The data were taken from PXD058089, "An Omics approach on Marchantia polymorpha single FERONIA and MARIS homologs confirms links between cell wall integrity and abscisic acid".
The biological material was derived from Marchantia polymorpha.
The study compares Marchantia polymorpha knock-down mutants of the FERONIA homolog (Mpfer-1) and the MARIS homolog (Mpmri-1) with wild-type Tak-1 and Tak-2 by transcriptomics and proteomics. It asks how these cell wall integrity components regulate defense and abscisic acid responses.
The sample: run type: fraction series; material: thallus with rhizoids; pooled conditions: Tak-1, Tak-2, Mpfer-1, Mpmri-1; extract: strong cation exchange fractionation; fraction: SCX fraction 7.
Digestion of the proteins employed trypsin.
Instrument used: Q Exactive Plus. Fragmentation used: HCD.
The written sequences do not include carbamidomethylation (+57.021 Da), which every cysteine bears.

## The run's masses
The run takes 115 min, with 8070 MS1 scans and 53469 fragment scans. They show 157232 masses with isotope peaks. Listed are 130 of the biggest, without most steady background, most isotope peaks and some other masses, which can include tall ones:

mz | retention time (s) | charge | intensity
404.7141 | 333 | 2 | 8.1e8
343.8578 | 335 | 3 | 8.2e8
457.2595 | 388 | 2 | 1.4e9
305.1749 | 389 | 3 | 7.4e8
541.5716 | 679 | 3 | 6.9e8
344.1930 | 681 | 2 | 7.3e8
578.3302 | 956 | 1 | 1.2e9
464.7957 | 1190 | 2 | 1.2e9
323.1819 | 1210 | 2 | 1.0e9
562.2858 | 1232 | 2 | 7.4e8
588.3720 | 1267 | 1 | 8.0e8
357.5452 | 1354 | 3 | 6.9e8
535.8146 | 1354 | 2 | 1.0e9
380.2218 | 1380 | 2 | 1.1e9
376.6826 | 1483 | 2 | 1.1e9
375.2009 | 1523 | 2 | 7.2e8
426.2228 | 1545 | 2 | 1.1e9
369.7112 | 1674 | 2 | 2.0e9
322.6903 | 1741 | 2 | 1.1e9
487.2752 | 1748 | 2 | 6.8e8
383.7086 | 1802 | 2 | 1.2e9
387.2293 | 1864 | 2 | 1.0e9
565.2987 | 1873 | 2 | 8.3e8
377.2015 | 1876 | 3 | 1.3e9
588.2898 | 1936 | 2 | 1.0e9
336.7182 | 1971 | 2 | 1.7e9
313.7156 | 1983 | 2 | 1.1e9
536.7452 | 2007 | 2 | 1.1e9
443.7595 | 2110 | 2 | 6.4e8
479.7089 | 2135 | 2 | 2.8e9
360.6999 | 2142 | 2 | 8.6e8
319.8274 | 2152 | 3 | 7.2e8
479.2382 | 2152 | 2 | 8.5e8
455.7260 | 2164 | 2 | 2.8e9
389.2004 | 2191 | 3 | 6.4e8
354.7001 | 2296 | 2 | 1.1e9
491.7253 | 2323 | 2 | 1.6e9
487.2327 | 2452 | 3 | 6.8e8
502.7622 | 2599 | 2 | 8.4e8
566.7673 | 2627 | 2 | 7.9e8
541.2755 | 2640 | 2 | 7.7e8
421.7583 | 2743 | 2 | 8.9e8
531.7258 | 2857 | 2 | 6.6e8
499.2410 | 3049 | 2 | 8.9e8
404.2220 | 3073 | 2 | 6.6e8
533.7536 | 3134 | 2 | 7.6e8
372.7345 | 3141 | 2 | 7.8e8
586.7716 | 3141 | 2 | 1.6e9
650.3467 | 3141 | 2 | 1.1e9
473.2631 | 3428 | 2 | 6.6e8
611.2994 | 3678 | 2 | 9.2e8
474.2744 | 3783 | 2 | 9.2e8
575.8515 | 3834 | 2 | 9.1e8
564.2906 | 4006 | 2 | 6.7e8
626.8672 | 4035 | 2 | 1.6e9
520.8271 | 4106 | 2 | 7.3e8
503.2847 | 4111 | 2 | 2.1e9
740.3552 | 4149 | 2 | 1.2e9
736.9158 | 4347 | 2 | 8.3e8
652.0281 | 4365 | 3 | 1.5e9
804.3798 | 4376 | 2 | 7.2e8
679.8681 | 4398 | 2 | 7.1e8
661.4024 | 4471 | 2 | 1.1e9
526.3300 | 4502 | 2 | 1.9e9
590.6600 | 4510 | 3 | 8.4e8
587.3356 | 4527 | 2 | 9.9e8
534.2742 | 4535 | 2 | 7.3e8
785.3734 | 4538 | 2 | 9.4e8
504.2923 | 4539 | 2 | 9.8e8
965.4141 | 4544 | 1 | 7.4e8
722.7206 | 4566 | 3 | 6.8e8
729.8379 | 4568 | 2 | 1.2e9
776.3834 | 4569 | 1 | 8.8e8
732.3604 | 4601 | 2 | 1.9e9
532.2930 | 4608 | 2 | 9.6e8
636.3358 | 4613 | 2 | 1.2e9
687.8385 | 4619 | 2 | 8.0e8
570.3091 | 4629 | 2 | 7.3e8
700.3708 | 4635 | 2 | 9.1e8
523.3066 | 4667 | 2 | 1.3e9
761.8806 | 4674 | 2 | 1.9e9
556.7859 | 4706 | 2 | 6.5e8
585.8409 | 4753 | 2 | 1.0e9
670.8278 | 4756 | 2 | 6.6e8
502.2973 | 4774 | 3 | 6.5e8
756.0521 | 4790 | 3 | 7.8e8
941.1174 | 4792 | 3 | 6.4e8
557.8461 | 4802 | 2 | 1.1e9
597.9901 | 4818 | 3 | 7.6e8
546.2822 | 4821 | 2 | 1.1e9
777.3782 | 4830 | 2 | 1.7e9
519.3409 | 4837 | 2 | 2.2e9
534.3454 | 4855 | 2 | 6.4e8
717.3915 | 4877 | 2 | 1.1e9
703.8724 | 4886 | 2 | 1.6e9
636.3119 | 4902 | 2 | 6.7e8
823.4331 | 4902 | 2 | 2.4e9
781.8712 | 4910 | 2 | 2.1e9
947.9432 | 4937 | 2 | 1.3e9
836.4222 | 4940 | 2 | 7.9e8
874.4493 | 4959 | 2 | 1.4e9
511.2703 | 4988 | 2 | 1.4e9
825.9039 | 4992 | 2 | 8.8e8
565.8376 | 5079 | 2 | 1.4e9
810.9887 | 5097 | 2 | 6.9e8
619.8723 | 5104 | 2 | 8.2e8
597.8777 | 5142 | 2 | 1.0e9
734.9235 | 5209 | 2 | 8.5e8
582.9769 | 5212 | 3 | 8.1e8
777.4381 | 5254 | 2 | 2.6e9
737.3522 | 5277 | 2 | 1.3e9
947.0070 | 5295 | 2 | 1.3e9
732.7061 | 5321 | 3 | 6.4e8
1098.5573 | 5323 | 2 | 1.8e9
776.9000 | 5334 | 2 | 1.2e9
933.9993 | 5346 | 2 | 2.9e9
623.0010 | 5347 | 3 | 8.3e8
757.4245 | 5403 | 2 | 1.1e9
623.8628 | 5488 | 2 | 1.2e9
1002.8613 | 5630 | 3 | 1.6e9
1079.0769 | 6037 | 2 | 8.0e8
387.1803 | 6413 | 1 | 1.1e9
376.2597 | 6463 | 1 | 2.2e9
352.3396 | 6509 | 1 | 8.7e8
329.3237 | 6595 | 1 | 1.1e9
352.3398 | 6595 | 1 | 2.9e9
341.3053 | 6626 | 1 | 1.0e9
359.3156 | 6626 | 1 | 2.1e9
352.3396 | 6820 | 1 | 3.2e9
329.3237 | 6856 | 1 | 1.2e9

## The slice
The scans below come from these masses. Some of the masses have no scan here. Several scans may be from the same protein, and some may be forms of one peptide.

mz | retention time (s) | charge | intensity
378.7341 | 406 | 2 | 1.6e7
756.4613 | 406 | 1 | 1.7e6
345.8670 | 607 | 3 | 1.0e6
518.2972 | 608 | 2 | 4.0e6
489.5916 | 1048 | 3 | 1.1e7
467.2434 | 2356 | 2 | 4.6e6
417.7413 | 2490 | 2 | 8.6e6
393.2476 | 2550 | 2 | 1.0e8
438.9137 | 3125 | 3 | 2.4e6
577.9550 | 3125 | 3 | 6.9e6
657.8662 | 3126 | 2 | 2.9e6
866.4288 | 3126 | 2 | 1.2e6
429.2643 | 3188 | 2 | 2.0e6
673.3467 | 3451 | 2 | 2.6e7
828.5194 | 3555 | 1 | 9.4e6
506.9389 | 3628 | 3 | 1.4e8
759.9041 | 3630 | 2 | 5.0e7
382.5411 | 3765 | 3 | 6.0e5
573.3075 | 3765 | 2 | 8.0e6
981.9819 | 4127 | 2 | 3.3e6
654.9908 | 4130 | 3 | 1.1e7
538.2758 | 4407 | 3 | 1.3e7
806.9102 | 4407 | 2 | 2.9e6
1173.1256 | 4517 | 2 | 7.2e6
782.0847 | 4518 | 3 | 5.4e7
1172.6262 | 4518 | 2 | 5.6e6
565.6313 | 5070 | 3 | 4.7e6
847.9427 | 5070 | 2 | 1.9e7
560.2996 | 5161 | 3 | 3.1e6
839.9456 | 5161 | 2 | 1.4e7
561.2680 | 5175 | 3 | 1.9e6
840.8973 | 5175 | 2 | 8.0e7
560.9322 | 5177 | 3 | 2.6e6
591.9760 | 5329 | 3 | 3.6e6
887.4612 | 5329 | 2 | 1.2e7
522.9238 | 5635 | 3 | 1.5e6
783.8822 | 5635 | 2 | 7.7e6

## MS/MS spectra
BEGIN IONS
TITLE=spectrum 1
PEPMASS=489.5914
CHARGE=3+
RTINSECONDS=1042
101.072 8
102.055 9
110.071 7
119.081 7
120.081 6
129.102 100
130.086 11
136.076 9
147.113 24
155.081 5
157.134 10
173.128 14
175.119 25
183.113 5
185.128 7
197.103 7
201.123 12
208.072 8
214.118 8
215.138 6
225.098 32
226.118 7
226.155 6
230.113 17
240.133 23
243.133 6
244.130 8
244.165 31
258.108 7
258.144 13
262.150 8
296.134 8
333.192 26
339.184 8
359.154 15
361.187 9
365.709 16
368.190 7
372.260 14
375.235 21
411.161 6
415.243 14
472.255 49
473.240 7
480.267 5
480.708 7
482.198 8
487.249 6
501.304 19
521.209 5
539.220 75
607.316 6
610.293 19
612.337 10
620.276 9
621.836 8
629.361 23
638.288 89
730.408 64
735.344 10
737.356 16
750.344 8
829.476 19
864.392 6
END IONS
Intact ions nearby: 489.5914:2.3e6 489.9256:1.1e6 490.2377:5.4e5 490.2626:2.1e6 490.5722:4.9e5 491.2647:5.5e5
Peptide call: SHADAGVVTQEKPK [high]
Protein: ACT domain-containing protein (AXG93_3491s1010, A0A176VPN1)
Peaks accounted for: immonium Q (101.072); immonium E (102.055); immonium H (110.071); y1-H2O (129.102); y1-NH3 (130.086); y1 (147.113); int(VT-CO) (173.128); int(VT-H2O) (183.113); a2 (197.103); int(VT) (201.123); b2 (225.098); y2-H2O (226.155); int(TQ) (230.113); int(EK-H2O) (240.133); y2 (244.165); int(QE) (258.108); int(EK) (258.144); b3 (296.134); int(TQE) (359.154); y6^2 (365.709); y3 (372.260); b4 (411.161); y7^2 (415.243); b5 (482.198); int(TQEK) (487.249); y4 (501.304); b6-H2O (521.209); b6 (539.220); a7 (610.293); y5-NH3 (612.337); b7-H2O (620.276); y12^2 (621.836); y5 (629.361); b7 (638.288); y6 (730.408); b8 (737.356); y7 (829.476)

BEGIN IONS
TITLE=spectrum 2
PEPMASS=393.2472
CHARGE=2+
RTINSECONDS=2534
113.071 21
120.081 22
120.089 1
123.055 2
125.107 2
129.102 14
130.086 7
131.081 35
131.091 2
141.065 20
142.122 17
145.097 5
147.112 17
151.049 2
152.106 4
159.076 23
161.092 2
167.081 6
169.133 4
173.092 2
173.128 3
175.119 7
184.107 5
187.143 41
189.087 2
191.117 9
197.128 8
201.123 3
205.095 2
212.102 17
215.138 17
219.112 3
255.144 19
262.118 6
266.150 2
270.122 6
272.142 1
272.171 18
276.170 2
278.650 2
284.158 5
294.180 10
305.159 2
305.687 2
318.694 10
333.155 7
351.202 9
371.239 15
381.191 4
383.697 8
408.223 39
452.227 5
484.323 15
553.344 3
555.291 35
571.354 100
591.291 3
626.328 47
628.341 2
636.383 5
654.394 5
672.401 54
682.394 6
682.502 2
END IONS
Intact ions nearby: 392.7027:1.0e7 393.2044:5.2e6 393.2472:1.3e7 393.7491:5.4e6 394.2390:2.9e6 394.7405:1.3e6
Peptide call: ITSLVPR [high]
Protein: ACT domain-containing protein (AXG93_3491s1010, A0A176VPN1)
Peaks accounted for: y1 (175.119); a2 (187.143); b2-H2O (197.128); b2 (215.138); y2-NH3 (255.144); y2 (272.171); b3-H2O (284.158); y3 (371.239); y4 (484.323); y5-H2O (553.344); y5 (571.354); y6-H2O (654.394); y6 (672.401)
Probable second peptide in the scan: GTAFGGFK, 2+, precursor 392.70. Ions: y1 (147.112); b2 (159.076); y2 (294.180); y3 (351.202); y4 (408.223); y5 (555.291); y6 (626.328)

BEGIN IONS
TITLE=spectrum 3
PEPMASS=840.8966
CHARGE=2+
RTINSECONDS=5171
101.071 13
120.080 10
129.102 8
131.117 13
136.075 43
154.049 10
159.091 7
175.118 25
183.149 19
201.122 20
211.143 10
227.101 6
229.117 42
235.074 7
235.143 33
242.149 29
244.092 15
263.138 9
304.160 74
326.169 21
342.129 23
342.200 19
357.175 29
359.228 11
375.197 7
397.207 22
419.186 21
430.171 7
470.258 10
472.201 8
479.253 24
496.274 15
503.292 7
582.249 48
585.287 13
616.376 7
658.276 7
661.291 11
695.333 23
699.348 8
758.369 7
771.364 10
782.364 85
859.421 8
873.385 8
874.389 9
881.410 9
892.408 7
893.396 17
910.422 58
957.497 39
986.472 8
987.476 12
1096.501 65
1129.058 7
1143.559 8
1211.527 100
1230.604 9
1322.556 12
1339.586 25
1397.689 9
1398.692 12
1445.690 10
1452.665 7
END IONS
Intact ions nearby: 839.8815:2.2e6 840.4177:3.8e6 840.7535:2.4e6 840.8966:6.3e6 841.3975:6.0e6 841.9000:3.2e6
Peptide call: LDLQDWQSIYDER [high]
Protein: ACT domain-containing protein (AXG93_3491s1010, A0A176VPN1)
Peaks accounted for: immonium Q (101.071); immonium Y (136.075); immonium W (159.091); y1 (175.118); a2 (201.122); b2 (229.117); int(LQ) (242.149); int(QD) (244.092); y2 (304.160); b3 (342.200); int(DLQ) (357.175); y3 (419.186); int(QDW) (430.171); b4 (470.258); int(DLQD) (472.201); y4 (582.249); b5 (585.287); y10-H2O^2 (661.291); y5 (695.333); b6 (771.364); y6 (782.364); b7-H2O (881.410); y7-H2O (892.408); y7-NH3 (893.396); y7 (910.422); y8 (1096.501); y9 (1211.527); y10-NH3 (1322.556); y10 (1339.586); y11 (1452.665)

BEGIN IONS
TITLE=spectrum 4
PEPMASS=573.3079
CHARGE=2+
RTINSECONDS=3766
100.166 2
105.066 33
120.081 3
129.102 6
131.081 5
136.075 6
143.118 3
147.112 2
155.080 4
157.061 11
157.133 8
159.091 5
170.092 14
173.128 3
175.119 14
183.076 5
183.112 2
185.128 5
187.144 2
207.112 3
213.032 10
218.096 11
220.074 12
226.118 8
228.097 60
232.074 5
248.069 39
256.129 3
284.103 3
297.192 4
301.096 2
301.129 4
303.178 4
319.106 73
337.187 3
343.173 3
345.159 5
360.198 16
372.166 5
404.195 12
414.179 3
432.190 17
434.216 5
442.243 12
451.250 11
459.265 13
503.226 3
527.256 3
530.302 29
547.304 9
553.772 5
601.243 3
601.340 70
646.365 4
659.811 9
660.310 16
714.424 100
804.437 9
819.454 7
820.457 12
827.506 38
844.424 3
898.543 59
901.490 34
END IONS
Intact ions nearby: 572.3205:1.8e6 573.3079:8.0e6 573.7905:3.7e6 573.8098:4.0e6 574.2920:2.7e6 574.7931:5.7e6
Peptide call: SCAILAAVGQR [high]
Protein: ACT domain-containing protein (AXG93_3491s1010, A0A176VPN1)
Peaks accounted for: int(AI-CO) (157.133); y1 (175.119); int(AI) (185.128); a2 (220.074); int(CA) (232.074); b2 (248.069); b3-H2O (301.096); y2 (303.178); b3 (319.106); y3-NH3 (343.173); int(CAI) (345.159); y3 (360.198); a4 (404.195); b4-H2O (414.179); b4 (432.190); y4-NH3 (442.243); y4 (459.265); y5 (530.302); y6 (601.340); y7 (714.424); y8 (827.506); y9 (898.543)

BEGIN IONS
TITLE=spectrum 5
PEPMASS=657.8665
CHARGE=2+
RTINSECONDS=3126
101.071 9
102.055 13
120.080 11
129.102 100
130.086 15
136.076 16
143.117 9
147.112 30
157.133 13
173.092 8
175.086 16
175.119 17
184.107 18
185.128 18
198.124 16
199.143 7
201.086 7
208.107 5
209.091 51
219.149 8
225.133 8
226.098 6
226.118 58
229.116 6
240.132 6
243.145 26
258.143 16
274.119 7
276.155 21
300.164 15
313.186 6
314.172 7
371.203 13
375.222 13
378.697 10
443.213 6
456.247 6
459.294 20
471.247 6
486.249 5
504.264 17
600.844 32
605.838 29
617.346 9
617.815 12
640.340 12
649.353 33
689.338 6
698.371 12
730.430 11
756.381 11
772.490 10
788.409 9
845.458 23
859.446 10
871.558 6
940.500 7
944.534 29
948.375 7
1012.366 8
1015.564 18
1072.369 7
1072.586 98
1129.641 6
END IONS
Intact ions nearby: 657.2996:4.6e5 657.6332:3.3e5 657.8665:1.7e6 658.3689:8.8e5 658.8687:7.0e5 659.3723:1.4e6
Peptide call: NKGAVDLIEVEK [high]
Protein: ACT domain-containing protein (AXG93_3491s1010, A0A176VPN1)
Peaks accounted for: immonium E (102.055); y1-H2O (129.102); y1-NH3 (130.086); y1 (147.112); b2-H2O (225.133); b2-NH3 (226.118); int(DL) (229.116); b2 (243.145); y2-H2O (258.143); y2 (276.155); b3 (300.164); b4 (371.203); y3 (375.222); int(DLIE) (471.247); y4-H2O (486.249); y4 (504.264); y11^2 (600.844); y5 (617.346); prec-NH3^2 (649.353); y6 (730.430); y7 (845.458); b9 (940.500); y8 (944.534); y9 (1015.564); y10 (1072.586)

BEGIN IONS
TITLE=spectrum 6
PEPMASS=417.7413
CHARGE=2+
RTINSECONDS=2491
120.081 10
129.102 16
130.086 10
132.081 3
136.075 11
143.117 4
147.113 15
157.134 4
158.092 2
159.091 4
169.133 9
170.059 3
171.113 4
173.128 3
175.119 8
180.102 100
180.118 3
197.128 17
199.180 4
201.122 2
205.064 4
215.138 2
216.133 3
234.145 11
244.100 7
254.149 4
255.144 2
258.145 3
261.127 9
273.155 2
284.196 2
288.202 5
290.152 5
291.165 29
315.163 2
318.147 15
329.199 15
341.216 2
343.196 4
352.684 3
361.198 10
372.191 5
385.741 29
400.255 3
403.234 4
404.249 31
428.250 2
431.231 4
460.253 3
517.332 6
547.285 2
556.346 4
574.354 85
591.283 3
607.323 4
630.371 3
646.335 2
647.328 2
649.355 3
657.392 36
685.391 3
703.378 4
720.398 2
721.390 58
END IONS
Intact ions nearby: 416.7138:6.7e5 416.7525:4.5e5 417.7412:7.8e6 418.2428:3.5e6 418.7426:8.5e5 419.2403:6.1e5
Peptide call: IM[Oxidation]GILGSK [high]
Protein: ACT domain-containing protein (AXG93_3491s1010, A0A176VPN1)
Peaks accounted for: y1-H2O (129.102); y1-NH3 (130.086); int(GI-CO) (143.117); y1 (147.113); int(GI) (171.113); b2-CH4SO (197.128); int(M[Oxidation]G) (205.064); y2-H2O (216.133); y2 (234.145); b3-CH4SO (254.149); int(LGS) (258.145); b2 (261.127); y3-H2O (273.155); int(GIL) (284.196); a3 (290.152); y3 (291.165); b3 (318.147); y7-CH4SO^2 (329.199); int(GILG) (341.216); y7-NH3^2 (352.684); y7^2 (361.198); prec-CH4SO^2 (385.741); a4 (403.234); y4 (404.249); b4 (431.231); y5 (517.332); y6-H2O (556.346); y6 (574.354); y7-CH4SO (657.392); y7-H2O (703.378); y7 (721.390)

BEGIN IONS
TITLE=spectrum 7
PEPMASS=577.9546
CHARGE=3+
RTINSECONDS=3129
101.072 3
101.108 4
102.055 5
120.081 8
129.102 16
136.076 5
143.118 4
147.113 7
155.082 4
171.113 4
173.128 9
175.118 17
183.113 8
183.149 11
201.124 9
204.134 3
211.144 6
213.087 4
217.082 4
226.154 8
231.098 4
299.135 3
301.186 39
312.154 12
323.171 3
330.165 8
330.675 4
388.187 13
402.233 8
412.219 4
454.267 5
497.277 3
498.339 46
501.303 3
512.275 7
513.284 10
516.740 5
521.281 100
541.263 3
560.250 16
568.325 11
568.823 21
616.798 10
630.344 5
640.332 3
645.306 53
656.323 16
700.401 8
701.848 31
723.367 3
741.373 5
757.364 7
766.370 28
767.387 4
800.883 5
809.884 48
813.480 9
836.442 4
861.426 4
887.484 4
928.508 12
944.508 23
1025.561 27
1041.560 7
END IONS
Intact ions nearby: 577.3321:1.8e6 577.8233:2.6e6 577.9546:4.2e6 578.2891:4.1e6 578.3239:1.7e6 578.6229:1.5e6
Peptide call: ISELGLSAADDREAER [high]
Protein: Phosphatidic acid phosphatase type 2/haloperoxidase domain-containing protein (AXG93_909s1160, A0A176VHM0)
Peaks accounted for: immonium E (102.055); a2 (173.128); y1 (175.118); b2-H2O (183.113); b2 (201.124); b3-H2O (312.154); b3 (330.165); y5^2 (330.675); y6^2 (388.187); y9^2 (516.740); y10^2 (560.250); y11^2 (616.798); y12^2 (645.306); y13^2 (701.848); y6-H2O (757.364); y14^2 (766.370); y15-H2O^2 (800.883); y15^2 (809.884)
Probable second peptide in the scan: KPDLSDPILR, 2+, precursor 577.33. Ions: b2 (226.154); b4 (454.267); y4 (498.339); b6 (656.323); y6 (700.401); y7 (813.480); y8 (928.508); y9 (1025.561)

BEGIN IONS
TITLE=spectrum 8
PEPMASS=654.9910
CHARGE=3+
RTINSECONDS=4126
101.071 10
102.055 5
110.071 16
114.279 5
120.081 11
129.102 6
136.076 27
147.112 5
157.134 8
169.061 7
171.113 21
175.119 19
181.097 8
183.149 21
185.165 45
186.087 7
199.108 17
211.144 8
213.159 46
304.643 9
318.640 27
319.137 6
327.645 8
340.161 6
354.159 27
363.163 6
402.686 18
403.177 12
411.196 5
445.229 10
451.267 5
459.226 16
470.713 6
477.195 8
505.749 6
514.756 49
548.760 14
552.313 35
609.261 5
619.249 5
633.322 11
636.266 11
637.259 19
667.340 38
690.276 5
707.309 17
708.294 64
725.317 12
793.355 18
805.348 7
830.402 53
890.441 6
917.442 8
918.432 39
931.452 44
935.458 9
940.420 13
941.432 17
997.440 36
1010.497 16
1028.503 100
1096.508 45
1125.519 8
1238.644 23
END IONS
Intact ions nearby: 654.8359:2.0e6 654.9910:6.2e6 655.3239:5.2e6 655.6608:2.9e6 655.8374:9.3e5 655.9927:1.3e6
Peptide call: QGETTHAPLPTYDTYLR [high]
Protein: Phosphatidic acid phosphatase type 2/haloperoxidase domain-containing protein (AXG93_909s1160, A0A176VHM0)
Peaks accounted for: a1 (101.071); immonium E (102.055); immonium H (110.071); immonium Y (136.076); b2-NH3 (169.061); int(PT-CO) (171.113); y1 (175.119); int(PT-H2O) (181.097); int(PL-CO) (183.149); b2 (186.087); int(PT) (199.108); int(PL) (211.144); b6-H2O^2 (318.640); b6^2 (327.645); int(TTH) (340.161); b7-H2O^2 (354.159); b7^2 (363.163); b8-H2O^2 (402.686); b8-NH3^2 (403.177); int(TTHA) (411.196); y3 (451.267); b9-H2O^2 (459.226); int(PTYD) (477.195); y8-H2O^2 (505.749); y8^2 (514.756); y4 (552.313); b6-H2O (636.266); b6-NH3 (637.259); y5 (667.340); b7-H2O (707.309); b7-NH3 (708.294); b7 (725.317); b8-NH3 (805.348); y6 (830.402); b9-H2O (917.442); b9-NH3 (918.432); y7 (931.452); b9 (935.458); y8-H2O (1010.497); y8 (1028.503); y10 (1238.644)

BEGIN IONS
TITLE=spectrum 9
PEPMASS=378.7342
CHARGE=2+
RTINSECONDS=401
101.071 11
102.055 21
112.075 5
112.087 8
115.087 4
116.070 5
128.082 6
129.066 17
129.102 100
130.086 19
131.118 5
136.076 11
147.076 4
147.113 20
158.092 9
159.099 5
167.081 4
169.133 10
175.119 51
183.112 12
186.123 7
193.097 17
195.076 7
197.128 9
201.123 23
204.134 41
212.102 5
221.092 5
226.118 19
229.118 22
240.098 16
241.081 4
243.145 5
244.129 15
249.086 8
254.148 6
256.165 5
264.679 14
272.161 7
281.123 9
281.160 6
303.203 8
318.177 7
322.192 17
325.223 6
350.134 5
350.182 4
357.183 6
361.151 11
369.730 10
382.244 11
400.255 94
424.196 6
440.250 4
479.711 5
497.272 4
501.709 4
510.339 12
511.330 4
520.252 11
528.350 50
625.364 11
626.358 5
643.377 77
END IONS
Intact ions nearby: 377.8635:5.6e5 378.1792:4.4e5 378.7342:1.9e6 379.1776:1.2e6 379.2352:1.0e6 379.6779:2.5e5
Peptide call: LDKPVGK [high]
Protein: Alpha-carbonic anhydrase domain-containing protein (MARPO_0008s0109, A0A2R6XMJ8)
Peaks accounted for: y1-H2O (129.102); y1-NH3 (130.086); y1 (147.113); int(PV-CO) (169.133); y2-H2O (186.123); int(PV) (197.128); a2 (201.123); y2 (204.134); b2 (229.118); int(DK) (244.129); int(PVG) (254.148); y5-NH3^2 (256.165); y5^2 (264.679); y3 (303.203); y6^2 (322.192); int(KPV) (325.223); prec-H2O^2 (369.730); y4-H2O (382.244); y4 (400.255); int(DKPV) (440.250); y5 (528.350); y6-H2O (625.364); y6 (643.377)

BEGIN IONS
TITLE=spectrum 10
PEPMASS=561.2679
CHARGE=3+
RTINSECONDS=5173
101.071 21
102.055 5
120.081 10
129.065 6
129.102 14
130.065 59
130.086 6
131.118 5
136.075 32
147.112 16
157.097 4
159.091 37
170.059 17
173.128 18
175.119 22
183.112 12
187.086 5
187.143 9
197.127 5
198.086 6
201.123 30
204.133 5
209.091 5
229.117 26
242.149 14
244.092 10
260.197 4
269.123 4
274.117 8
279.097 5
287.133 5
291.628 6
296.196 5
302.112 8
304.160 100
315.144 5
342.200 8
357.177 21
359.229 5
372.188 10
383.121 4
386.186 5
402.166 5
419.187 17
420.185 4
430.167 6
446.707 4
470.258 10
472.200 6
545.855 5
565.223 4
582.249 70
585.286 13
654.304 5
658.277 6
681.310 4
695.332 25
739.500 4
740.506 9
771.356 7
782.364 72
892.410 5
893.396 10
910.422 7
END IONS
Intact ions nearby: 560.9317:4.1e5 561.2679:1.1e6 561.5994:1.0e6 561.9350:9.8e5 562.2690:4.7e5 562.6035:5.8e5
Peptide call: LDLQDWQSIYDER with an M+1 precursor [high]
Protein: ACT domain-containing protein (AXG93_3491s1010, A0A176VPN1)
Peaks accounted for: immonium Q (101.071); immonium E (102.055); immonium Y (136.075); immonium W (159.091); y1 (175.119); a2 (201.123); b2 (229.117); int(LQ) (242.149); int(QD) (244.092); int(DW-CO) (274.117); int(YD) (279.097); y2-NH3 (287.133); y4^2 (291.628); int(DW) (302.112); y2 (304.160); int(WQ) (315.144); b3 (342.200); int(DLQ) (357.177); y3 (419.187); int(QDW) (430.167); y7-H2O^2 (446.707); b4 (470.258); int(DLQD) (472.200); y4-NH3 (565.223); y4 (582.249); b5 (585.286); y5 (695.332); b6 (771.356); y6 (782.364); y7-H2O (892.410); y7-NH3 (893.396); y7 (910.422)

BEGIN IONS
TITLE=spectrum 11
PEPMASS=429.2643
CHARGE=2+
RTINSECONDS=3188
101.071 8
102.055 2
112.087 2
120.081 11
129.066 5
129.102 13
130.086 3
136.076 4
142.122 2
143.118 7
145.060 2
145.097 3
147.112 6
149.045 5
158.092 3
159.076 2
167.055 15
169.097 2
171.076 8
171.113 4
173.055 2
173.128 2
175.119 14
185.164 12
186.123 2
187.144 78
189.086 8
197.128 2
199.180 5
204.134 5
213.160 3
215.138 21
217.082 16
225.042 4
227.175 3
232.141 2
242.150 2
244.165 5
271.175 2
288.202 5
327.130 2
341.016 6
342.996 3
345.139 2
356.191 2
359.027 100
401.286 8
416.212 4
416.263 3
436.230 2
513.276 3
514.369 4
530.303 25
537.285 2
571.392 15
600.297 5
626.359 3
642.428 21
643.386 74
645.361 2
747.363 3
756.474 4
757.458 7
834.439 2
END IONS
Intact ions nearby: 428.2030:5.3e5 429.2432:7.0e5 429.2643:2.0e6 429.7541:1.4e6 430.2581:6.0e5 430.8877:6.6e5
Peptide call: TLLNQLR [high]
Protein: ACT domain-containing protein (AXG93_3491s1010, A0A176VPN1)
Peaks accounted for: immonium Q (101.071); immonium R-NH3 (112.087); y1-NH3 (158.092); y1 (175.119); a2 (187.144); b2-H2O (197.128); b2 (215.138); y2-NH3 (271.175); y2 (288.202); int(LNQ) (356.191); y3 (416.263); y4-NH3 (513.276); y4 (530.303); y5-NH3 (626.359); y5 (643.386); y6 (756.474)

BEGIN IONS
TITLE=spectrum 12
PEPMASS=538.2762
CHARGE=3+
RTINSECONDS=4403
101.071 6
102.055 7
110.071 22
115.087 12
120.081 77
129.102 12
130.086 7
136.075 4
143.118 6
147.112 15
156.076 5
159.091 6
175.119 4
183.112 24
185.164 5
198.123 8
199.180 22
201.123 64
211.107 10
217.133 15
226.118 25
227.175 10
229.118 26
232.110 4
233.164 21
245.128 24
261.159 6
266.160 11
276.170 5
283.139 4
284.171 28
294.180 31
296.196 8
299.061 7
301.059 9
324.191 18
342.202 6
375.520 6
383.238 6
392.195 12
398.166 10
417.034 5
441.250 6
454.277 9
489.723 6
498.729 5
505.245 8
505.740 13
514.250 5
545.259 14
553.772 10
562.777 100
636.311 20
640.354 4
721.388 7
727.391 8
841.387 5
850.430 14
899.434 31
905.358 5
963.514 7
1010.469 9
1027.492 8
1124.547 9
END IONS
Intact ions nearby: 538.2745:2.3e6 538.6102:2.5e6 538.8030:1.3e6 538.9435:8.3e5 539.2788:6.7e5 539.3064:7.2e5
Peptide call: EVIFPQGDSWAVHK [high]
Protein: ACT domain-containing protein (AXG93_3491s1010, A0A176VPN1)
Peaks accounted for: immonium Q (101.071); a1 (102.055); immonium H (110.071); immonium F (120.081); y1-H2O (129.102); y1-NH3 (130.086); y1 (147.112); immonium W (159.091); int(PQ-CO) (198.123); a2 (201.123); b2-H2O (211.107); int(FP-CO) (217.133); int(PQ) (226.118); b2 (229.118); int(IF-CO) (233.164); int(FP) (245.128); int(IF) (261.159); y2-H2O (266.160); int(PQG) (283.139); y2 (284.171); b3-H2O (324.191); b3 (342.202); y3 (383.238); int(PQGD) (398.166); y4 (454.277); y9-H2O^2 (505.245); y9-NH3^2 (505.740); y9^2 (514.250); y10-H2O^2 (553.772); y10^2 (562.777); y11^2 (636.311); y5 (640.354); y6 (727.391); y8 (899.434); y9-NH3 (1010.469); y9 (1027.492); y10 (1124.547)

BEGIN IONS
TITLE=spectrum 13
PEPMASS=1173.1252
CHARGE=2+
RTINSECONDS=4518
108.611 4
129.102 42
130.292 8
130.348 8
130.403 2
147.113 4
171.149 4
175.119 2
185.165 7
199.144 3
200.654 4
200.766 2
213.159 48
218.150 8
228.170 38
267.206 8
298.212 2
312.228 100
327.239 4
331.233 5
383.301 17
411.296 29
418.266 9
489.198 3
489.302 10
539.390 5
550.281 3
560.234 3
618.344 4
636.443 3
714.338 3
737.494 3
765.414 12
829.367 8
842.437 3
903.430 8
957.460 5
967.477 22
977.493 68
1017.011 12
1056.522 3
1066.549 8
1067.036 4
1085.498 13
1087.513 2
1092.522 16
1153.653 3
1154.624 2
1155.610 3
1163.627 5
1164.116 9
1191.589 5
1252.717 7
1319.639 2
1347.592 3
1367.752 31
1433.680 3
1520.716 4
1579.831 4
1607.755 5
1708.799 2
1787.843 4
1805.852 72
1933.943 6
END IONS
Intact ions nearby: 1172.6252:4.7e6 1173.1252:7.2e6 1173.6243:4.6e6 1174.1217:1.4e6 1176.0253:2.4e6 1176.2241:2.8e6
Peptide call: VLVVKPTSSNQVDPDFEASLAK with an M+1 precursor [high]
Protein: ACT domain-containing protein (AXG93_3491s1010, A0A176VPN1)
Peaks accounted for: y1-H2O (129.102); y1 (147.113); int(VV-CO) (171.149); a2 (185.165); int(VV) (199.144); b2 (213.159); y2 (218.150); int(VK) (228.170); b3 (312.228); int(VVK) (327.239); y3 (331.233); a4 (383.301); b4 (411.296); y4 (418.266); int(PDFE) (489.198); y5 (489.302); b5 (539.390); int(PDFEA) (560.234); y6 (618.344); b6 (636.443); b7 (737.494); y7 (765.414); y17^2 (903.430); y18^2 (967.477); y9 (977.493); y19^2 (1017.011); y20^2 (1066.549); y10 (1092.522); b11 (1153.653); prec-NH3^2 (1164.116); y11 (1191.589); b12 (1252.717); y12 (1319.639); b13 (1367.752); y13 (1433.680); y14 (1520.716); b15 (1579.831); y15 (1607.755); y16 (1708.799); y17-H2O (1787.843); y17 (1805.852); y18 (1933.943)

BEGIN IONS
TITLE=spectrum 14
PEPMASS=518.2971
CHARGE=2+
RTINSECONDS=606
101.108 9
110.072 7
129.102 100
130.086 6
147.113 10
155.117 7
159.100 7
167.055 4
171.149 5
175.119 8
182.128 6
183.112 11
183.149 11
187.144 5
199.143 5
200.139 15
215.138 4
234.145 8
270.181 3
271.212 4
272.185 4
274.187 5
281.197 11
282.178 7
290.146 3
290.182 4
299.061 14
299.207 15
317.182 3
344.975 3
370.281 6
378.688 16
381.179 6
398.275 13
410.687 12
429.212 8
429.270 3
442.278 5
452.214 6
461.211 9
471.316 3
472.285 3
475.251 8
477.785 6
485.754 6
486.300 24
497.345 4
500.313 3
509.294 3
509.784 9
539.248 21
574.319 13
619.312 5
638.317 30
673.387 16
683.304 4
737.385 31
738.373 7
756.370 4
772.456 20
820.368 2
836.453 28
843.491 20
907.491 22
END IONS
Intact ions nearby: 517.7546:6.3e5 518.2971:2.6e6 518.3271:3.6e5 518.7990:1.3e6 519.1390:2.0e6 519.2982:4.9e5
Peptide call: KAVVVSAM[Oxidation]SK [high]
Protein: ACT domain-containing protein (AXG93_3491s1010, A0A176VPN1)
Peaks accounted for: a1 (101.108); y1-H2O (129.102); y1-NH3 (130.086); y1 (147.113); int(VV-CO) (171.149); b2-H2O (182.128); b2-NH3 (183.112); int(VV) (199.143); b2 (200.139); y2 (234.145); int(AVV) (270.181); a3 (271.212); b3-H2O (281.197); b3-NH3 (282.178); b3 (299.207); y3-CH4SO (317.182); a4 (370.281); y3 (381.179); b4 (398.275); y4 (452.214); y5-CH4SO (475.251); prec-CH4SO^2 (486.300); b5 (497.345); prec-H2O^2 (509.294); prec-NH3^2 (509.784); y5 (539.248); y6-CH4SO (574.319); y6 (638.317); y7-CH4SO (673.387); y7 (737.385); y8-CH4SO (772.456); y8 (836.453); y9-CH4SO (843.491); y9 (907.491)

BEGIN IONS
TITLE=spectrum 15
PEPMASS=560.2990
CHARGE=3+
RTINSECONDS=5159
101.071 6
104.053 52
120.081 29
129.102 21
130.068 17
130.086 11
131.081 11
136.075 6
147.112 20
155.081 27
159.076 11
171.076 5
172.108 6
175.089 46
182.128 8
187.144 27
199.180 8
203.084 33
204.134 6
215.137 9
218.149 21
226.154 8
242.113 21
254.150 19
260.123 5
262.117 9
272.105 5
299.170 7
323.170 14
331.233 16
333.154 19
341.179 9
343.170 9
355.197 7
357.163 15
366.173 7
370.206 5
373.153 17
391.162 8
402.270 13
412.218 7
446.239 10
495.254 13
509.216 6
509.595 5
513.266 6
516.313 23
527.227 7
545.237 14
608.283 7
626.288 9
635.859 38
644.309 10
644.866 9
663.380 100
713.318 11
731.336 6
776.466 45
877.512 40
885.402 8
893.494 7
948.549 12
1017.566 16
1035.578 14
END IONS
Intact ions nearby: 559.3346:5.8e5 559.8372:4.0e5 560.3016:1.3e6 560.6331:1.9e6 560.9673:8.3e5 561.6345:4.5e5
Peptide call: MASTPGVSATLFNALAK [high]
Protein: ACT domain-containing protein (AXG93_3491s1010, A0A176VPN1)
Peaks accounted for: immonium M (104.053); immonium F (120.081); y1-H2O (129.102); y1-NH3 (130.086); int(AS-CO) (131.081); y1 (147.112); int(PG) (155.081); int(AS) (159.076); a2 (175.089); int(TL-CO) (187.144); b2 (203.084); int(TL) (215.137); y2 (218.149); int(AST-H2O) (242.113); int(PGV) (254.150); int(AST) (260.123); int(FN) (262.117); b3-H2O (272.105); int(NAL) (299.170); y3 (331.233); int(FNA) (333.154); int(PGVS) (341.179); int(TPGV) (355.197); int(NALA) (370.206); b4-H2O (373.153); b4 (391.162); y4 (402.270); int(PGVSA) (412.218); int(LFNA) (446.239); int(PGVSAT) (513.266); y5 (516.313); b6-H2O (527.227); b6 (545.237); b7-H2O (626.288); y13-H2O^2 (635.859); b7 (644.309); y13^2 (644.866); y6 (663.380); b8 (731.336); y7 (776.466); y8 (877.512); y9 (948.549); y10-H2O (1017.566); y10 (1035.578)

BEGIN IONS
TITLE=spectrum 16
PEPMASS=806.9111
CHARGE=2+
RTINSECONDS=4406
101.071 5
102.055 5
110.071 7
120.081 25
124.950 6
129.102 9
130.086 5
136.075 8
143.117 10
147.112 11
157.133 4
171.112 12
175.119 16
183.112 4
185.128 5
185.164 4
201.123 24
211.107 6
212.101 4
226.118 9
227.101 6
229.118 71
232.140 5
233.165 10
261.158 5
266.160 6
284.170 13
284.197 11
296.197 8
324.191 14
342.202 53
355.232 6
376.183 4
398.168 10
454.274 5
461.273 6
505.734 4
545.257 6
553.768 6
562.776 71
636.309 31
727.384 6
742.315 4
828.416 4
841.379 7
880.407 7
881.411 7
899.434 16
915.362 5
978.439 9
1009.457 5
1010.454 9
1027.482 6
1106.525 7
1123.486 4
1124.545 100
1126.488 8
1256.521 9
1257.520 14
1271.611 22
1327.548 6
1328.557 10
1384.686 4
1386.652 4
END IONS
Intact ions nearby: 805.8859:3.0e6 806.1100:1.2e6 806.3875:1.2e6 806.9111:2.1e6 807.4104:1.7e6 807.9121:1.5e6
Same neutral mass as scan 12, at another charge and at about the same time. The peaks in common include that scan's y2, y4, y6, y8, y9, y10, y10^2 and y11^2.
Peptide call: EVIFPQGDSWAVHK [high]
Protein: ACT domain-containing protein (AXG93_3491s1010, A0A176VPN1)
Peaks accounted for: immonium Q (101.071); a1 (102.055); immonium H (110.071); immonium F (120.081); y1-H2O (129.102); y1-NH3 (130.086); int(AV-CO) (143.117); y1 (147.112); int(AV) (171.112); a2 (201.123); b2-H2O (211.107); int(PQ) (226.118); b2 (229.118); int(IF-CO) (233.165); int(IF) (261.158); y2-H2O (266.160); y2 (284.170); b3-H2O (324.191); b3 (342.202); int(PQGD) (398.168); y4 (454.274); y9-NH3^2 (505.734); y10-H2O^2 (553.768); y10^2 (562.776); y11^2 (636.309); y6 (727.384); y8 (899.434); y9-NH3 (1010.454); y9 (1027.482); y10-H2O (1106.525); y10 (1124.545); y11 (1271.611); y12 (1384.686)

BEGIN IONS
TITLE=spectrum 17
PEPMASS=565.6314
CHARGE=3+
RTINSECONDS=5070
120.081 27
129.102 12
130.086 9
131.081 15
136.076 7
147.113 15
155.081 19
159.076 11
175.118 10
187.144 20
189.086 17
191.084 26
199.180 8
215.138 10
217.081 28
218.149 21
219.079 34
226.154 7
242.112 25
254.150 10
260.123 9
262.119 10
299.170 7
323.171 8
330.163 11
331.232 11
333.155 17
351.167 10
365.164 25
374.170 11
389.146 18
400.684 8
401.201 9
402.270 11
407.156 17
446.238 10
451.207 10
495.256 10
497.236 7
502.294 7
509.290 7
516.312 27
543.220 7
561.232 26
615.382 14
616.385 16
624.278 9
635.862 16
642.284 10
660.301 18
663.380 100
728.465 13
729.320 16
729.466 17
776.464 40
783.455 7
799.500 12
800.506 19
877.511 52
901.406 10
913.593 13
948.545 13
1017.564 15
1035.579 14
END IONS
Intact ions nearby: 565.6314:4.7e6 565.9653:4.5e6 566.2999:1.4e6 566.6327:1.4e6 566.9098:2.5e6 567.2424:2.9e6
Relative to scan 15, the neutral mass is about 16.00 Da heavier. The peaks in common include that scan's y3, y4, y5, y6, y7, y8, y9 and y10. Shifted by that mass: scan 15's b2 to 219.079, b4 to 407.156, b6 to 561.232, b7 to 660.301.
Peptide call: M[Oxidation]ASTPGVSATLFNALAK [high]
Protein: ACT domain-containing protein (AXG93_3491s1010, A0A176VPN1)
Peaks accounted for: immonium F (120.081); y1-H2O (129.102); y1-NH3 (130.086); int(AS-CO) (131.081); y1 (147.113); b2-CH4SO (155.081); int(AS) (159.076); int(TL-CO) (187.144); int(ST) (189.086); a2 (191.084); int(TL) (215.138); y2 (218.149); b2 (219.079); b3-CH4SO (242.112); int(PGV) (254.150); int(AST) (260.123); int(FN) (262.119); int(NAL) (299.170); y3 (331.232); int(FNA) (333.155); b4-H2O (389.146); y4 (402.270); b4 (407.156); int(LFNA) (446.238); b6-CH4SO (497.236); y10-H2O^2 (509.290); y5 (516.312); b6-H2O (543.220); b6 (561.232); y13-H2O^2 (635.862); b7-H2O (642.284); b7 (660.301); y6 (663.380); b8-H2O (729.320); y7 (776.464); y8 (877.511); b10-H2O (901.406); y9 (948.545); y10-H2O (1017.564); y10 (1035.579)
Probable second peptide in the scan: SELAILEVVR, 2+, precursor 564.84. Ions: y1 (175.118); b2 (217.081); b3 (330.163); b4 (401.201); y4 (502.294); y5 (615.382); y6 (728.465); y7 (799.500)

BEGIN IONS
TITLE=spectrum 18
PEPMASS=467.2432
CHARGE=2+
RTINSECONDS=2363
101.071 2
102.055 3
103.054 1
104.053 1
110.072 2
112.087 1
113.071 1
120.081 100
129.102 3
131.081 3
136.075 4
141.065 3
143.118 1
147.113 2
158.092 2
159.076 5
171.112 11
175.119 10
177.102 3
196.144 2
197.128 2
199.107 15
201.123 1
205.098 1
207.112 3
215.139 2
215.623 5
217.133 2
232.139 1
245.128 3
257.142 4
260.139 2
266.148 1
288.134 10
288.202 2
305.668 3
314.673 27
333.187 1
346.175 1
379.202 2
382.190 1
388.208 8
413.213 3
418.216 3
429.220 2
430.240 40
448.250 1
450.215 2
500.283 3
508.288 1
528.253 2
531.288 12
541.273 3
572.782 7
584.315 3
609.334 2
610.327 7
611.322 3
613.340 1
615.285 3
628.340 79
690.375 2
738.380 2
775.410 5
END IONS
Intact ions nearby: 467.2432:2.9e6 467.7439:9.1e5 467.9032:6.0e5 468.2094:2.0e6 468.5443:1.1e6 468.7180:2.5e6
Peptide call: ASFPTPSAR [high]
Protein: Alpha-carbonic anhydrase domain-containing protein (MARPO_0008s0109, A0A2R6XMJ8)
Peaks accounted for: immonium R-NH3 (112.087); immonium F (120.081); a2 (131.081); b2-H2O (141.065); y1-NH3 (158.092); b2 (159.076); int(PT-CO) (171.112); y1 (175.119); int(PT) (199.107); y4-NH3^2 (207.112); y4^2 (215.623); int(FP-CO) (217.133); int(FP) (245.128); y5-H2O^2 (257.142); y5^2 (266.148); b3-H2O (288.134); y6-H2O^2 (305.668); y6^2 (314.673); y3 (333.187); int(FPT) (346.175); y7-H2O^2 (379.202); y7^2 (388.208); y4-NH3 (413.213); y4 (430.240); y5 (531.288); y6-H2O (610.327); y6 (628.340); y7 (775.410)

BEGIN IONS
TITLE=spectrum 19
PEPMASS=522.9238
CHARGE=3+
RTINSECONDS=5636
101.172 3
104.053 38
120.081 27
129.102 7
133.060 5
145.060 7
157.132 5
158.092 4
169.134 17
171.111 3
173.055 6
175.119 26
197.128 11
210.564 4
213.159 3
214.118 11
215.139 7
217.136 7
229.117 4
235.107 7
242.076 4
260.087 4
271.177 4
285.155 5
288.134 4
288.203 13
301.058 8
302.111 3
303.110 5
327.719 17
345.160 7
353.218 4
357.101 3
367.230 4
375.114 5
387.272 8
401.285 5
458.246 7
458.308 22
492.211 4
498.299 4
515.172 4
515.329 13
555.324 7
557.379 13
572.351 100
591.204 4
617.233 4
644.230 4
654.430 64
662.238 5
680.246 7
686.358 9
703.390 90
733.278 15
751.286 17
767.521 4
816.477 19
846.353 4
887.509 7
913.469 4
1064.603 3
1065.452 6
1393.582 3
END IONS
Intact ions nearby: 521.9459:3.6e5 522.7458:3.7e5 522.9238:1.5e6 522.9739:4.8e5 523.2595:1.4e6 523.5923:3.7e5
Peptide call: DGSDFSAAIMGNLLR [high]
Protein: ACT domain-containing protein (AXG93_3491s1010, A0A176VPN1)
Peaks accounted for: immonium M (104.053); immonium F (120.081); a2 (145.060); y1-NH3 (158.092); b2 (173.055); y1 (175.119); int(FS) (235.107); b3-H2O (242.076); b3 (260.087); y2-NH3 (271.177); int(GNL) (285.155); y2 (288.203); int(MGN) (303.110); b4-H2O (357.101); b4 (375.114); y3 (401.285); y4-NH3 (498.299); y4 (515.329); y5-NH3 (555.324); y5 (572.351); b6-H2O (591.204); b7-H2O (662.238); b7 (680.246); y6-NH3 (686.358); y6 (703.390); b8-H2O (733.278); b8 (751.286); y7 (816.477); y8 (887.509)

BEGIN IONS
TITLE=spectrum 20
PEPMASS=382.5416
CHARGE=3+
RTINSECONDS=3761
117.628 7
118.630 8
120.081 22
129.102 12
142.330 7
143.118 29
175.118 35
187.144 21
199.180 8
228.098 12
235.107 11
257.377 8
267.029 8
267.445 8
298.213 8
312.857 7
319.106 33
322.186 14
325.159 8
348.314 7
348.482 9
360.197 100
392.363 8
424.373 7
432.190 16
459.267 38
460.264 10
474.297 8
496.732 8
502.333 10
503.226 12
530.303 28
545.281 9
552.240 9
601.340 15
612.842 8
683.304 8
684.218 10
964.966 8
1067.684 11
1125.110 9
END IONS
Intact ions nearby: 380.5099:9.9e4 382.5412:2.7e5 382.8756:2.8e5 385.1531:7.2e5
The same neutral mass as scan 4, at another charge and at about the same time. Recurring here: that scan's b3, b4, y1, y3, y4, y5 and y6.
Peptide call: SCAILAAVGQR [high]
Protein: ACT domain-containing protein (AXG93_3491s1010, A0A176VPN1)
Peaks accounted for: y1 (175.118); int(AIL) (298.213); b3 (319.106); y3 (360.197); b4 (432.190); y4 (459.267); y5 (530.303); y6 (601.340)

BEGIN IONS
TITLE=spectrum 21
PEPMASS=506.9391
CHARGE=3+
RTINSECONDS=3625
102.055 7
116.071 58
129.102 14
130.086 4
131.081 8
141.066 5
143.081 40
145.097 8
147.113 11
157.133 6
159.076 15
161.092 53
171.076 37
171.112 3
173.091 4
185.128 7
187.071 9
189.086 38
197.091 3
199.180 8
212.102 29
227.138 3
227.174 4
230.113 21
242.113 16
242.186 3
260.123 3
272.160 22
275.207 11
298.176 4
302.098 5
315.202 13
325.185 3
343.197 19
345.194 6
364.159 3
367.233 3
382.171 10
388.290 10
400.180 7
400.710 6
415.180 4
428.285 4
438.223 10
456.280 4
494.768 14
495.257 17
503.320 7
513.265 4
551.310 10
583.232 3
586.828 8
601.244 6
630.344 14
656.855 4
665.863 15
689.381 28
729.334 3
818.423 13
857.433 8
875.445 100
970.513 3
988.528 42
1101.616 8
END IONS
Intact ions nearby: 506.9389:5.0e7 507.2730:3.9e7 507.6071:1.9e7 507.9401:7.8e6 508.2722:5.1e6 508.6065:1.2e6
Peptide call: STASALLGEGEDLKK [high]
Protein: ACT domain-containing protein (AXG93_3491s1010, A0A176VPN1)
Peaks accounted for: immonium E (102.055); y1-H2O (129.102); y1-NH3 (130.086); int(AS-CO) (131.081); int(AS-H2O) (141.066); int(TA-CO) (145.097); y1 (147.113); int(AL-CO) (157.133); int(AS) (159.076); a2 (161.092); b2-H2O (171.076); int(LG) (171.112); int(TA) (173.091); int(AL) (185.128); int(GE) (187.071); b2 (189.086); int(LL-CO) (199.180); int(ASA-H2O) (212.102); int(LL) (227.174); int(ASA) (230.113); b3-H2O (242.113); int(LK) (242.186); b3 (260.123); int(SAL) (272.160); y2 (275.207); int(GED) (302.098); int(ASAL) (343.197); y6^2 (345.194); y3 (388.290); b5-H2O (400.180); y7-H2O^2 (400.710); int(GEDL) (415.180); y8^2 (438.223); y9^2 (494.768); y4 (503.320); b6-H2O (513.265); y10^2 (551.310); y11^2 (586.828); y12^2 (630.344); y13-H2O^2 (656.855); y13^2 (665.863); y6 (689.381); y7 (818.423); y8-H2O (857.433); y8 (875.445); y9-H2O (970.513); y9 (988.528); y10 (1101.616)

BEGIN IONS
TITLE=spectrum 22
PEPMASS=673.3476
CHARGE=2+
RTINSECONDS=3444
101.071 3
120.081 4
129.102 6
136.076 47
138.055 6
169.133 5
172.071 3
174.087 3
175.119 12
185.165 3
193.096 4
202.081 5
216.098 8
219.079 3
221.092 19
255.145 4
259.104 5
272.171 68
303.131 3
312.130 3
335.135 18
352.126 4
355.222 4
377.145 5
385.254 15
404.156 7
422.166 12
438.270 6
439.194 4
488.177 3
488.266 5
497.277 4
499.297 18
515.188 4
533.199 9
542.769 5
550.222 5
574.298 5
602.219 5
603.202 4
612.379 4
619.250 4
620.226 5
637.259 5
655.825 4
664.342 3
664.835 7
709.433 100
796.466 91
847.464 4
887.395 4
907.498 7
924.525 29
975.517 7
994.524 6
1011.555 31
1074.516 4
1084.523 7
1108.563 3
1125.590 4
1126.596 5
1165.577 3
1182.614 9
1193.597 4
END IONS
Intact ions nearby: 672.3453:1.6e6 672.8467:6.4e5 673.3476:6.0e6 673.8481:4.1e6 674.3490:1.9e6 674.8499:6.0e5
Peptide call: YGNSQSPINIPR [high]
Protein: a variant or close relative of Alpha-carbonic anhydrase domain-containing protein (MARPO_0008s0109, A0A2R6XMJ8)
Peaks accounted for: immonium Q (101.071); immonium Y (136.076); int(GN) (172.071); int(NS-CO) (174.087); y1 (175.119); a2 (193.096); int(NS) (202.081); int(SQ) (216.098); b2 (221.092); y2-NH3 (255.145); int(GNS) (259.104); y2 (272.171); int(SQS) (303.131); b3 (335.135); y6^2 (355.222); y3 (385.254); b4-H2O (404.156); b4 (422.166); int(PINI) (438.270); y9-H2O^2 (497.277); y4 (499.297); b5-NH3 (533.199); b5 (550.222); y5 (612.379); b6-H2O (619.250); b6-NH3 (620.226); b6 (637.259); prec-H2O^2 (664.342); prec-NH3^2 (664.835); y6 (709.433); y7 (796.466); y8-NH3 (907.498); y8 (924.525); y9-NH3 (994.524); y9 (1011.555); b10 (1074.516); y10-NH3 (1108.563); y10 (1125.590); y10+i (1126.596); y11-NH3 (1165.577); y11 (1182.614)

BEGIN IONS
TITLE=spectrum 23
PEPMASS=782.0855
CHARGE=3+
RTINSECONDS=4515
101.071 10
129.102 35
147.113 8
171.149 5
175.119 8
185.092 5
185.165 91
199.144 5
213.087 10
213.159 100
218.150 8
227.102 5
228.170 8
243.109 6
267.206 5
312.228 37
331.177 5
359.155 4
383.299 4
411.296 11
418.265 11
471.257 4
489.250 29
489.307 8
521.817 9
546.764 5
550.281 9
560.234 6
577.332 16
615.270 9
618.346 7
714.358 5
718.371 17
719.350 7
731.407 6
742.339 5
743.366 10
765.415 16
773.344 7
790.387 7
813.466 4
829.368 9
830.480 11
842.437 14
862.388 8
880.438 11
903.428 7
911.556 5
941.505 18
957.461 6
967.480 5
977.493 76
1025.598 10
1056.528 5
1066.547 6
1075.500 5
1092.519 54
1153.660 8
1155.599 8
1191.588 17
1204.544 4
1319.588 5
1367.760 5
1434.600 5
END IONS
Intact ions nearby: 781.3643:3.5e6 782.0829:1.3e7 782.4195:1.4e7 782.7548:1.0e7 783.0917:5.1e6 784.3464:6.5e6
Peptide call: VLVVKPTSSNQVDPDFEASLAK [high]
Protein: ACT domain-containing protein (AXG93_3491s1010, A0A176VPN1)
Peaks accounted for: immonium Q (101.071); y1-H2O (129.102); y1 (147.113); int(VV-CO) (171.149); int(DP-CO) (185.092); a2 (185.165); int(VV) (199.144); int(DP) (213.087); b2 (213.159); y2 (218.150); int(VK) (228.170); int(NQ) (243.109); b3 (312.228); a4 (383.299); b4 (411.296); y4 (418.265); y9^2 (489.250); y5 (489.307); y10^2 (546.764); int(PDFEA) (560.234); b11^2 (577.332); int(PTSSNQ) (615.270); y6 (618.346); y7 (765.415); y8 (880.438); y17^2 (903.428); b9 (911.556); y18^2 (967.480); y9 (977.493); b10 (1025.598); y20^2 (1066.547); y10-NH3 (1075.500); y10 (1092.519); b11 (1153.660); y11 (1191.588); b13 (1367.760)

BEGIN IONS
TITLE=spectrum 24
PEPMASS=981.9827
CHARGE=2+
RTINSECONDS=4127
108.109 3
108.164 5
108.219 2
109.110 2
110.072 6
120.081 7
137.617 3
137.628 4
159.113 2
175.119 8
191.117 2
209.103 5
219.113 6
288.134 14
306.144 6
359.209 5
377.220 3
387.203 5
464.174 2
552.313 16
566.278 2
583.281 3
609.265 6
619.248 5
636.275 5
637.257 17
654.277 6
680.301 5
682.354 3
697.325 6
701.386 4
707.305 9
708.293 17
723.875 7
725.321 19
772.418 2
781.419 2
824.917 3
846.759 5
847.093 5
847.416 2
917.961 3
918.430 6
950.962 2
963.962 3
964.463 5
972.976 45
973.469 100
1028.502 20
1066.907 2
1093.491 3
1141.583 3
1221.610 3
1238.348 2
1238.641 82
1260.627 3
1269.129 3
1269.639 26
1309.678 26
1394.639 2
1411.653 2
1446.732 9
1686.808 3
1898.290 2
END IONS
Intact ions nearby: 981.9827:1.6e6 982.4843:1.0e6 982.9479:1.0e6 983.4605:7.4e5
The same neutral mass as scan 8, at another charge and at about the same time. Recurring here: that scan's b7, y1, y4, y8 and y10.
Peptide call: QGETTHAPLPTYDTYLR [high]
Protein: Phosphatidic acid phosphatase type 2/haloperoxidase domain-containing protein (AXG93_909s1160, A0A176VHM0)
Peaks accounted for: immonium H (110.072); y1 (175.119); int(HA) (209.103); y4 (552.313); b6-H2O (636.275); b6-NH3 (637.257); b6 (654.277); b13-H2O^2 (697.325); b7-H2O (707.305); b7-NH3 (708.293); y12^2 (723.875); b7 (725.321); y14^2 (824.917); y16^2 (917.961); b9-NH3 (918.430); prec-H2O^2 (972.976); prec-NH3^2 (973.469); y8 (1028.502); y9 (1141.583); y10-NH3 (1221.610); y10 (1238.641); y11 (1309.678); b13-NH3 (1394.639); b13 (1411.653); y12 (1446.732)

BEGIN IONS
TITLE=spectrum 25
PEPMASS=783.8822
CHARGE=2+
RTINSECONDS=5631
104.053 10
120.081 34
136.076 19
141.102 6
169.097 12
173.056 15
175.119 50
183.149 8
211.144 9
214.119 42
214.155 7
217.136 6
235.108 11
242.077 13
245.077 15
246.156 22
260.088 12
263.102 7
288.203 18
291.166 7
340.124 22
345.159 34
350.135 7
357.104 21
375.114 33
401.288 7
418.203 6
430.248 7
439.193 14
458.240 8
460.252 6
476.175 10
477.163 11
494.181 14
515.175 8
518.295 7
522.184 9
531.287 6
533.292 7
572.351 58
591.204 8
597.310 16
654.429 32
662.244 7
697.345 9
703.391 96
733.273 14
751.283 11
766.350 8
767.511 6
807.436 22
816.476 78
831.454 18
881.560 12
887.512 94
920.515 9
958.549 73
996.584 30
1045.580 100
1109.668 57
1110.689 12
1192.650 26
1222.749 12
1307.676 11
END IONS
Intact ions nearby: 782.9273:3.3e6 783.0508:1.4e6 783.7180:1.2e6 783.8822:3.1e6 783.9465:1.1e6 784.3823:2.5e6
The same neutral mass as scan 19, in a different charge state and at about the same time. Recurring here: that scan's b8, y1, y2, y3, y5, y6, y7 and y8.
Peptide call: DGSDFSAAIMGNLLR [high]
Protein: ACT domain-containing protein (AXG93_3491s1010, A0A176VPN1)
Peaks accounted for: immonium M (104.053); immonium F (120.081); b2 (173.056); y1 (175.119); int(FS) (235.108); b3-H2O (242.077); b3 (260.088); int(DF) (263.102); y2 (288.203); int(SDF) (350.135); b4-H2O (357.104); b4 (375.114); y3 (401.288); b5 (522.184); y5 (572.351); b6-H2O (591.204); b7-H2O (662.244); y6 (703.391); b8-H2O (733.273); b8 (751.283); y7 (816.476); y8 (887.512); y9 (958.549); y10 (1045.580); y11 (1192.650); y12 (1307.676)
Probable second peptide in the scan: QIFSSAEQMQNYIYLIGDAR, 3+, precursor 783.05. Ions: y2 (246.156); y4 (418.203); y5 (531.287); y7 (807.436); y8 (920.515)

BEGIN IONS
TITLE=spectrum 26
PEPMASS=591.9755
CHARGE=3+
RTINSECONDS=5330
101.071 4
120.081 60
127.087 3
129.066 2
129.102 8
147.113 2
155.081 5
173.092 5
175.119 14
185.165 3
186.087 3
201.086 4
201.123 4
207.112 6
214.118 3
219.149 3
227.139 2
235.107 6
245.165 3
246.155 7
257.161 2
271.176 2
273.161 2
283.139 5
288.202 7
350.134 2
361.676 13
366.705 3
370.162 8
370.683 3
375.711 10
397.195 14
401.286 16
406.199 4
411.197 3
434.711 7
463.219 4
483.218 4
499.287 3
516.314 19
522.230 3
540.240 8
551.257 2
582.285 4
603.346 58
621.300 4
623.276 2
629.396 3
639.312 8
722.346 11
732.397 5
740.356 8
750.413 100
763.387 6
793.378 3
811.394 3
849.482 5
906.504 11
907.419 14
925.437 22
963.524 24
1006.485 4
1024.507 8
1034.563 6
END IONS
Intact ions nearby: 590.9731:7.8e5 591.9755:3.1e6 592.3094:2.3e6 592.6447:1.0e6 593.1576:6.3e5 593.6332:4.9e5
Peptide call: GPGAGAEVTAGGVFSDLLR [high]
Protein: ACT domain-containing protein (AXG93_3491s1010, A0A176VPN1)
Peaks accounted for: int(GA-CO) (101.071); immonium F (120.081); a2 (127.087); int(GA) (129.066); b2 (155.081); int(TA) (173.092); y1 (175.119); int(GAG) (186.087); int(AE) (201.086); int(VT) (201.123); int(FS-CO) (207.112); int(GGV) (214.118); int(FS) (235.107); y2-NH3 (271.176); b4 (283.139); y2 (288.202); int(FSD) (350.134); y6-H2O^2 (366.705); y6^2 (375.711); y3 (401.286); b6 (411.197); int(FSDL) (463.219); int(PGAGAE) (483.218); y4-NH3 (499.287); y4 (516.314); b7-H2O (522.230); b7 (540.240); y5 (603.346); b8-H2O (621.300); b8 (639.312); b9-H2O (722.346); y6-H2O (732.397); b9 (740.356); y6 (750.413); b10-H2O (793.378); b10 (811.394); y7 (849.482); y8 (906.504); b12-H2O (907.419); b12 (925.437); y9 (963.524); b13-H2O (1006.485); b13 (1024.507); y10 (1034.563)

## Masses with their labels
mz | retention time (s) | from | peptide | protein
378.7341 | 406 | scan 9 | LDKPVGK | Alpha-carbonic anhydrase domain-containing protein (A0A2R6XMJ8)
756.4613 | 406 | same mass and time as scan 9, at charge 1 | LDKPVGK | Alpha-carbonic anhydrase domain-containing protein (A0A2R6XMJ8)
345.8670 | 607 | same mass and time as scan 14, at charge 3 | KAVVVSAM[Oxidation]SK | ACT domain-containing protein (A0A176VPN1)
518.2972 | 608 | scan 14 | KAVVVSAM[Oxidation]SK | ACT domain-containing protein (A0A176VPN1)
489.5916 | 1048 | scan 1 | SHADAGVVTQEKPK | ACT domain-containing protein (A0A176VPN1)
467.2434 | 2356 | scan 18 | ASFPTPSAR | Alpha-carbonic anhydrase domain-containing protein (A0A2R6XMJ8)
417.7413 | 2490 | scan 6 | IM[Oxidation]GILGSK | ACT domain-containing protein (A0A176VPN1)
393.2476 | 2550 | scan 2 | ITSLVPR | ACT domain-containing protein (A0A176VPN1)
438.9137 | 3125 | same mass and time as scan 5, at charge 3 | NKGAVDLIEVEK | ACT domain-containing protein (A0A176VPN1)
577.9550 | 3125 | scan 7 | ISELGLSAADDREAER | Phosphatidic acid phosphatase type 2/haloperoxidase domain-containing protein (A0A176VHM0)
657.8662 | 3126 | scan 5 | NKGAVDLIEVEK | ACT domain-containing protein (A0A176VPN1)
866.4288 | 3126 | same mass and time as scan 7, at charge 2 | ISELGLSAADDREAER | Phosphatidic acid phosphatase type 2/haloperoxidase domain-containing protein (A0A176VHM0)
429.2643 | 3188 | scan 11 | TLLNQLR | ACT domain-containing protein (A0A176VPN1)
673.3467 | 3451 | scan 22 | YGNSQSPINIPR | a variant or close relative of Alpha-carbonic anhydrase domain-containing protein (A0A2R6XMJ8)
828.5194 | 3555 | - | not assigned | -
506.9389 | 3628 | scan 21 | STASALLGEGEDLKK | ACT domain-containing protein (A0A176VPN1)
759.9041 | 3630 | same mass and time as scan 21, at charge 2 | STASALLGEGEDLKK | ACT domain-containing protein (A0A176VPN1)
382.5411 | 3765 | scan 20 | SCAILAAVGQR | ACT domain-containing protein (A0A176VPN1)
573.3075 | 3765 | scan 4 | SCAILAAVGQR | ACT domain-containing protein (A0A176VPN1)
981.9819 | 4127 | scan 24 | QGETTHAPLPTYDTYLR | Phosphatidic acid phosphatase type 2/haloperoxidase domain-containing protein (A0A176VHM0)
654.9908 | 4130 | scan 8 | QGETTHAPLPTYDTYLR | Phosphatidic acid phosphatase type 2/haloperoxidase domain-containing protein (A0A176VHM0)
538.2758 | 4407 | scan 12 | EVIFPQGDSWAVHK | ACT domain-containing protein (A0A176VPN1)
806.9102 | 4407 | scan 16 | EVIFPQGDSWAVHK | ACT domain-containing protein (A0A176VPN1)
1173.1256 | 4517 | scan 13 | VLVVKPTSSNQVDPDFEASLAK with an M+1 precursor | ACT domain-containing protein (A0A176VPN1)
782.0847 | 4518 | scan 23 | VLVVKPTSSNQVDPDFEASLAK | ACT domain-containing protein (A0A176VPN1)
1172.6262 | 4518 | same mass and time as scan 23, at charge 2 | VLVVKPTSSNQVDPDFEASLAK | ACT domain-containing protein (A0A176VPN1)
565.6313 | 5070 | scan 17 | M[Oxidation]ASTPGVSATLFNALAK | ACT domain-containing protein (A0A176VPN1)
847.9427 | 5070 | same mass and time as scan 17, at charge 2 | M[Oxidation]ASTPGVSATLFNALAK | ACT domain-containing protein (A0A176VPN1)
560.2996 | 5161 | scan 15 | MASTPGVSATLFNALAK | ACT domain-containing protein (A0A176VPN1)
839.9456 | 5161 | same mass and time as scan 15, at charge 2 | MASTPGVSATLFNALAK | ACT domain-containing protein (A0A176VPN1)
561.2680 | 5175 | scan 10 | LDLQDWQSIYDER with an M+1 precursor | ACT domain-containing protein (A0A176VPN1)
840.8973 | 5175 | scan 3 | LDLQDWQSIYDER | ACT domain-containing protein (A0A176VPN1)
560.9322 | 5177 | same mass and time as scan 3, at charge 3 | LDLQDWQSIYDER | ACT domain-containing protein (A0A176VPN1)
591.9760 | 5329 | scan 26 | GPGAGAEVTAGGVFSDLLR | ACT domain-containing protein (A0A176VPN1)
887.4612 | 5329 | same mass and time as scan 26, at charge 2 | GPGAGAEVTAGGVFSDLLR | ACT domain-containing protein (A0A176VPN1)
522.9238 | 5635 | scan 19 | DGSDFSAAIMGNLLR | ACT domain-containing protein (A0A176VPN1)
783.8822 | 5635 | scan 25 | DGSDFSAAIMGNLLR | ACT domain-containing protein (A0A176VPN1)

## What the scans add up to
- Scans 1, 2, 3, 4, 5, 6, 10, 11, 12, 13, 14, 15, 16, 17, 19, 20, 21, 23, 25 and 26: 14 peptides of ACT domain-containing protein (AXG93_3491s1010, A0A176VPN1). These scans cover residues 76-103, 130-139, 171-185, 249-270, 303-317, 507-534, 591-597, 613-620, 629-641, 815-821, 869-880 and 910-928 of its 937 residues.
- Scans 7, 8 and 24: 2 peptides of Phosphatidic acid phosphatase type 2/haloperoxidase domain-containing protein (AXG93_909s1160, A0A176VHM0). These scans cover residues 116-131 and 304-320 of its 421 residues.
- Scans 9, 18 and 22: 3 peptides of Alpha-carbonic anhydrase domain-containing protein (MARPO_0008s0109, A0A2R6XMJ8) or of its close relatives.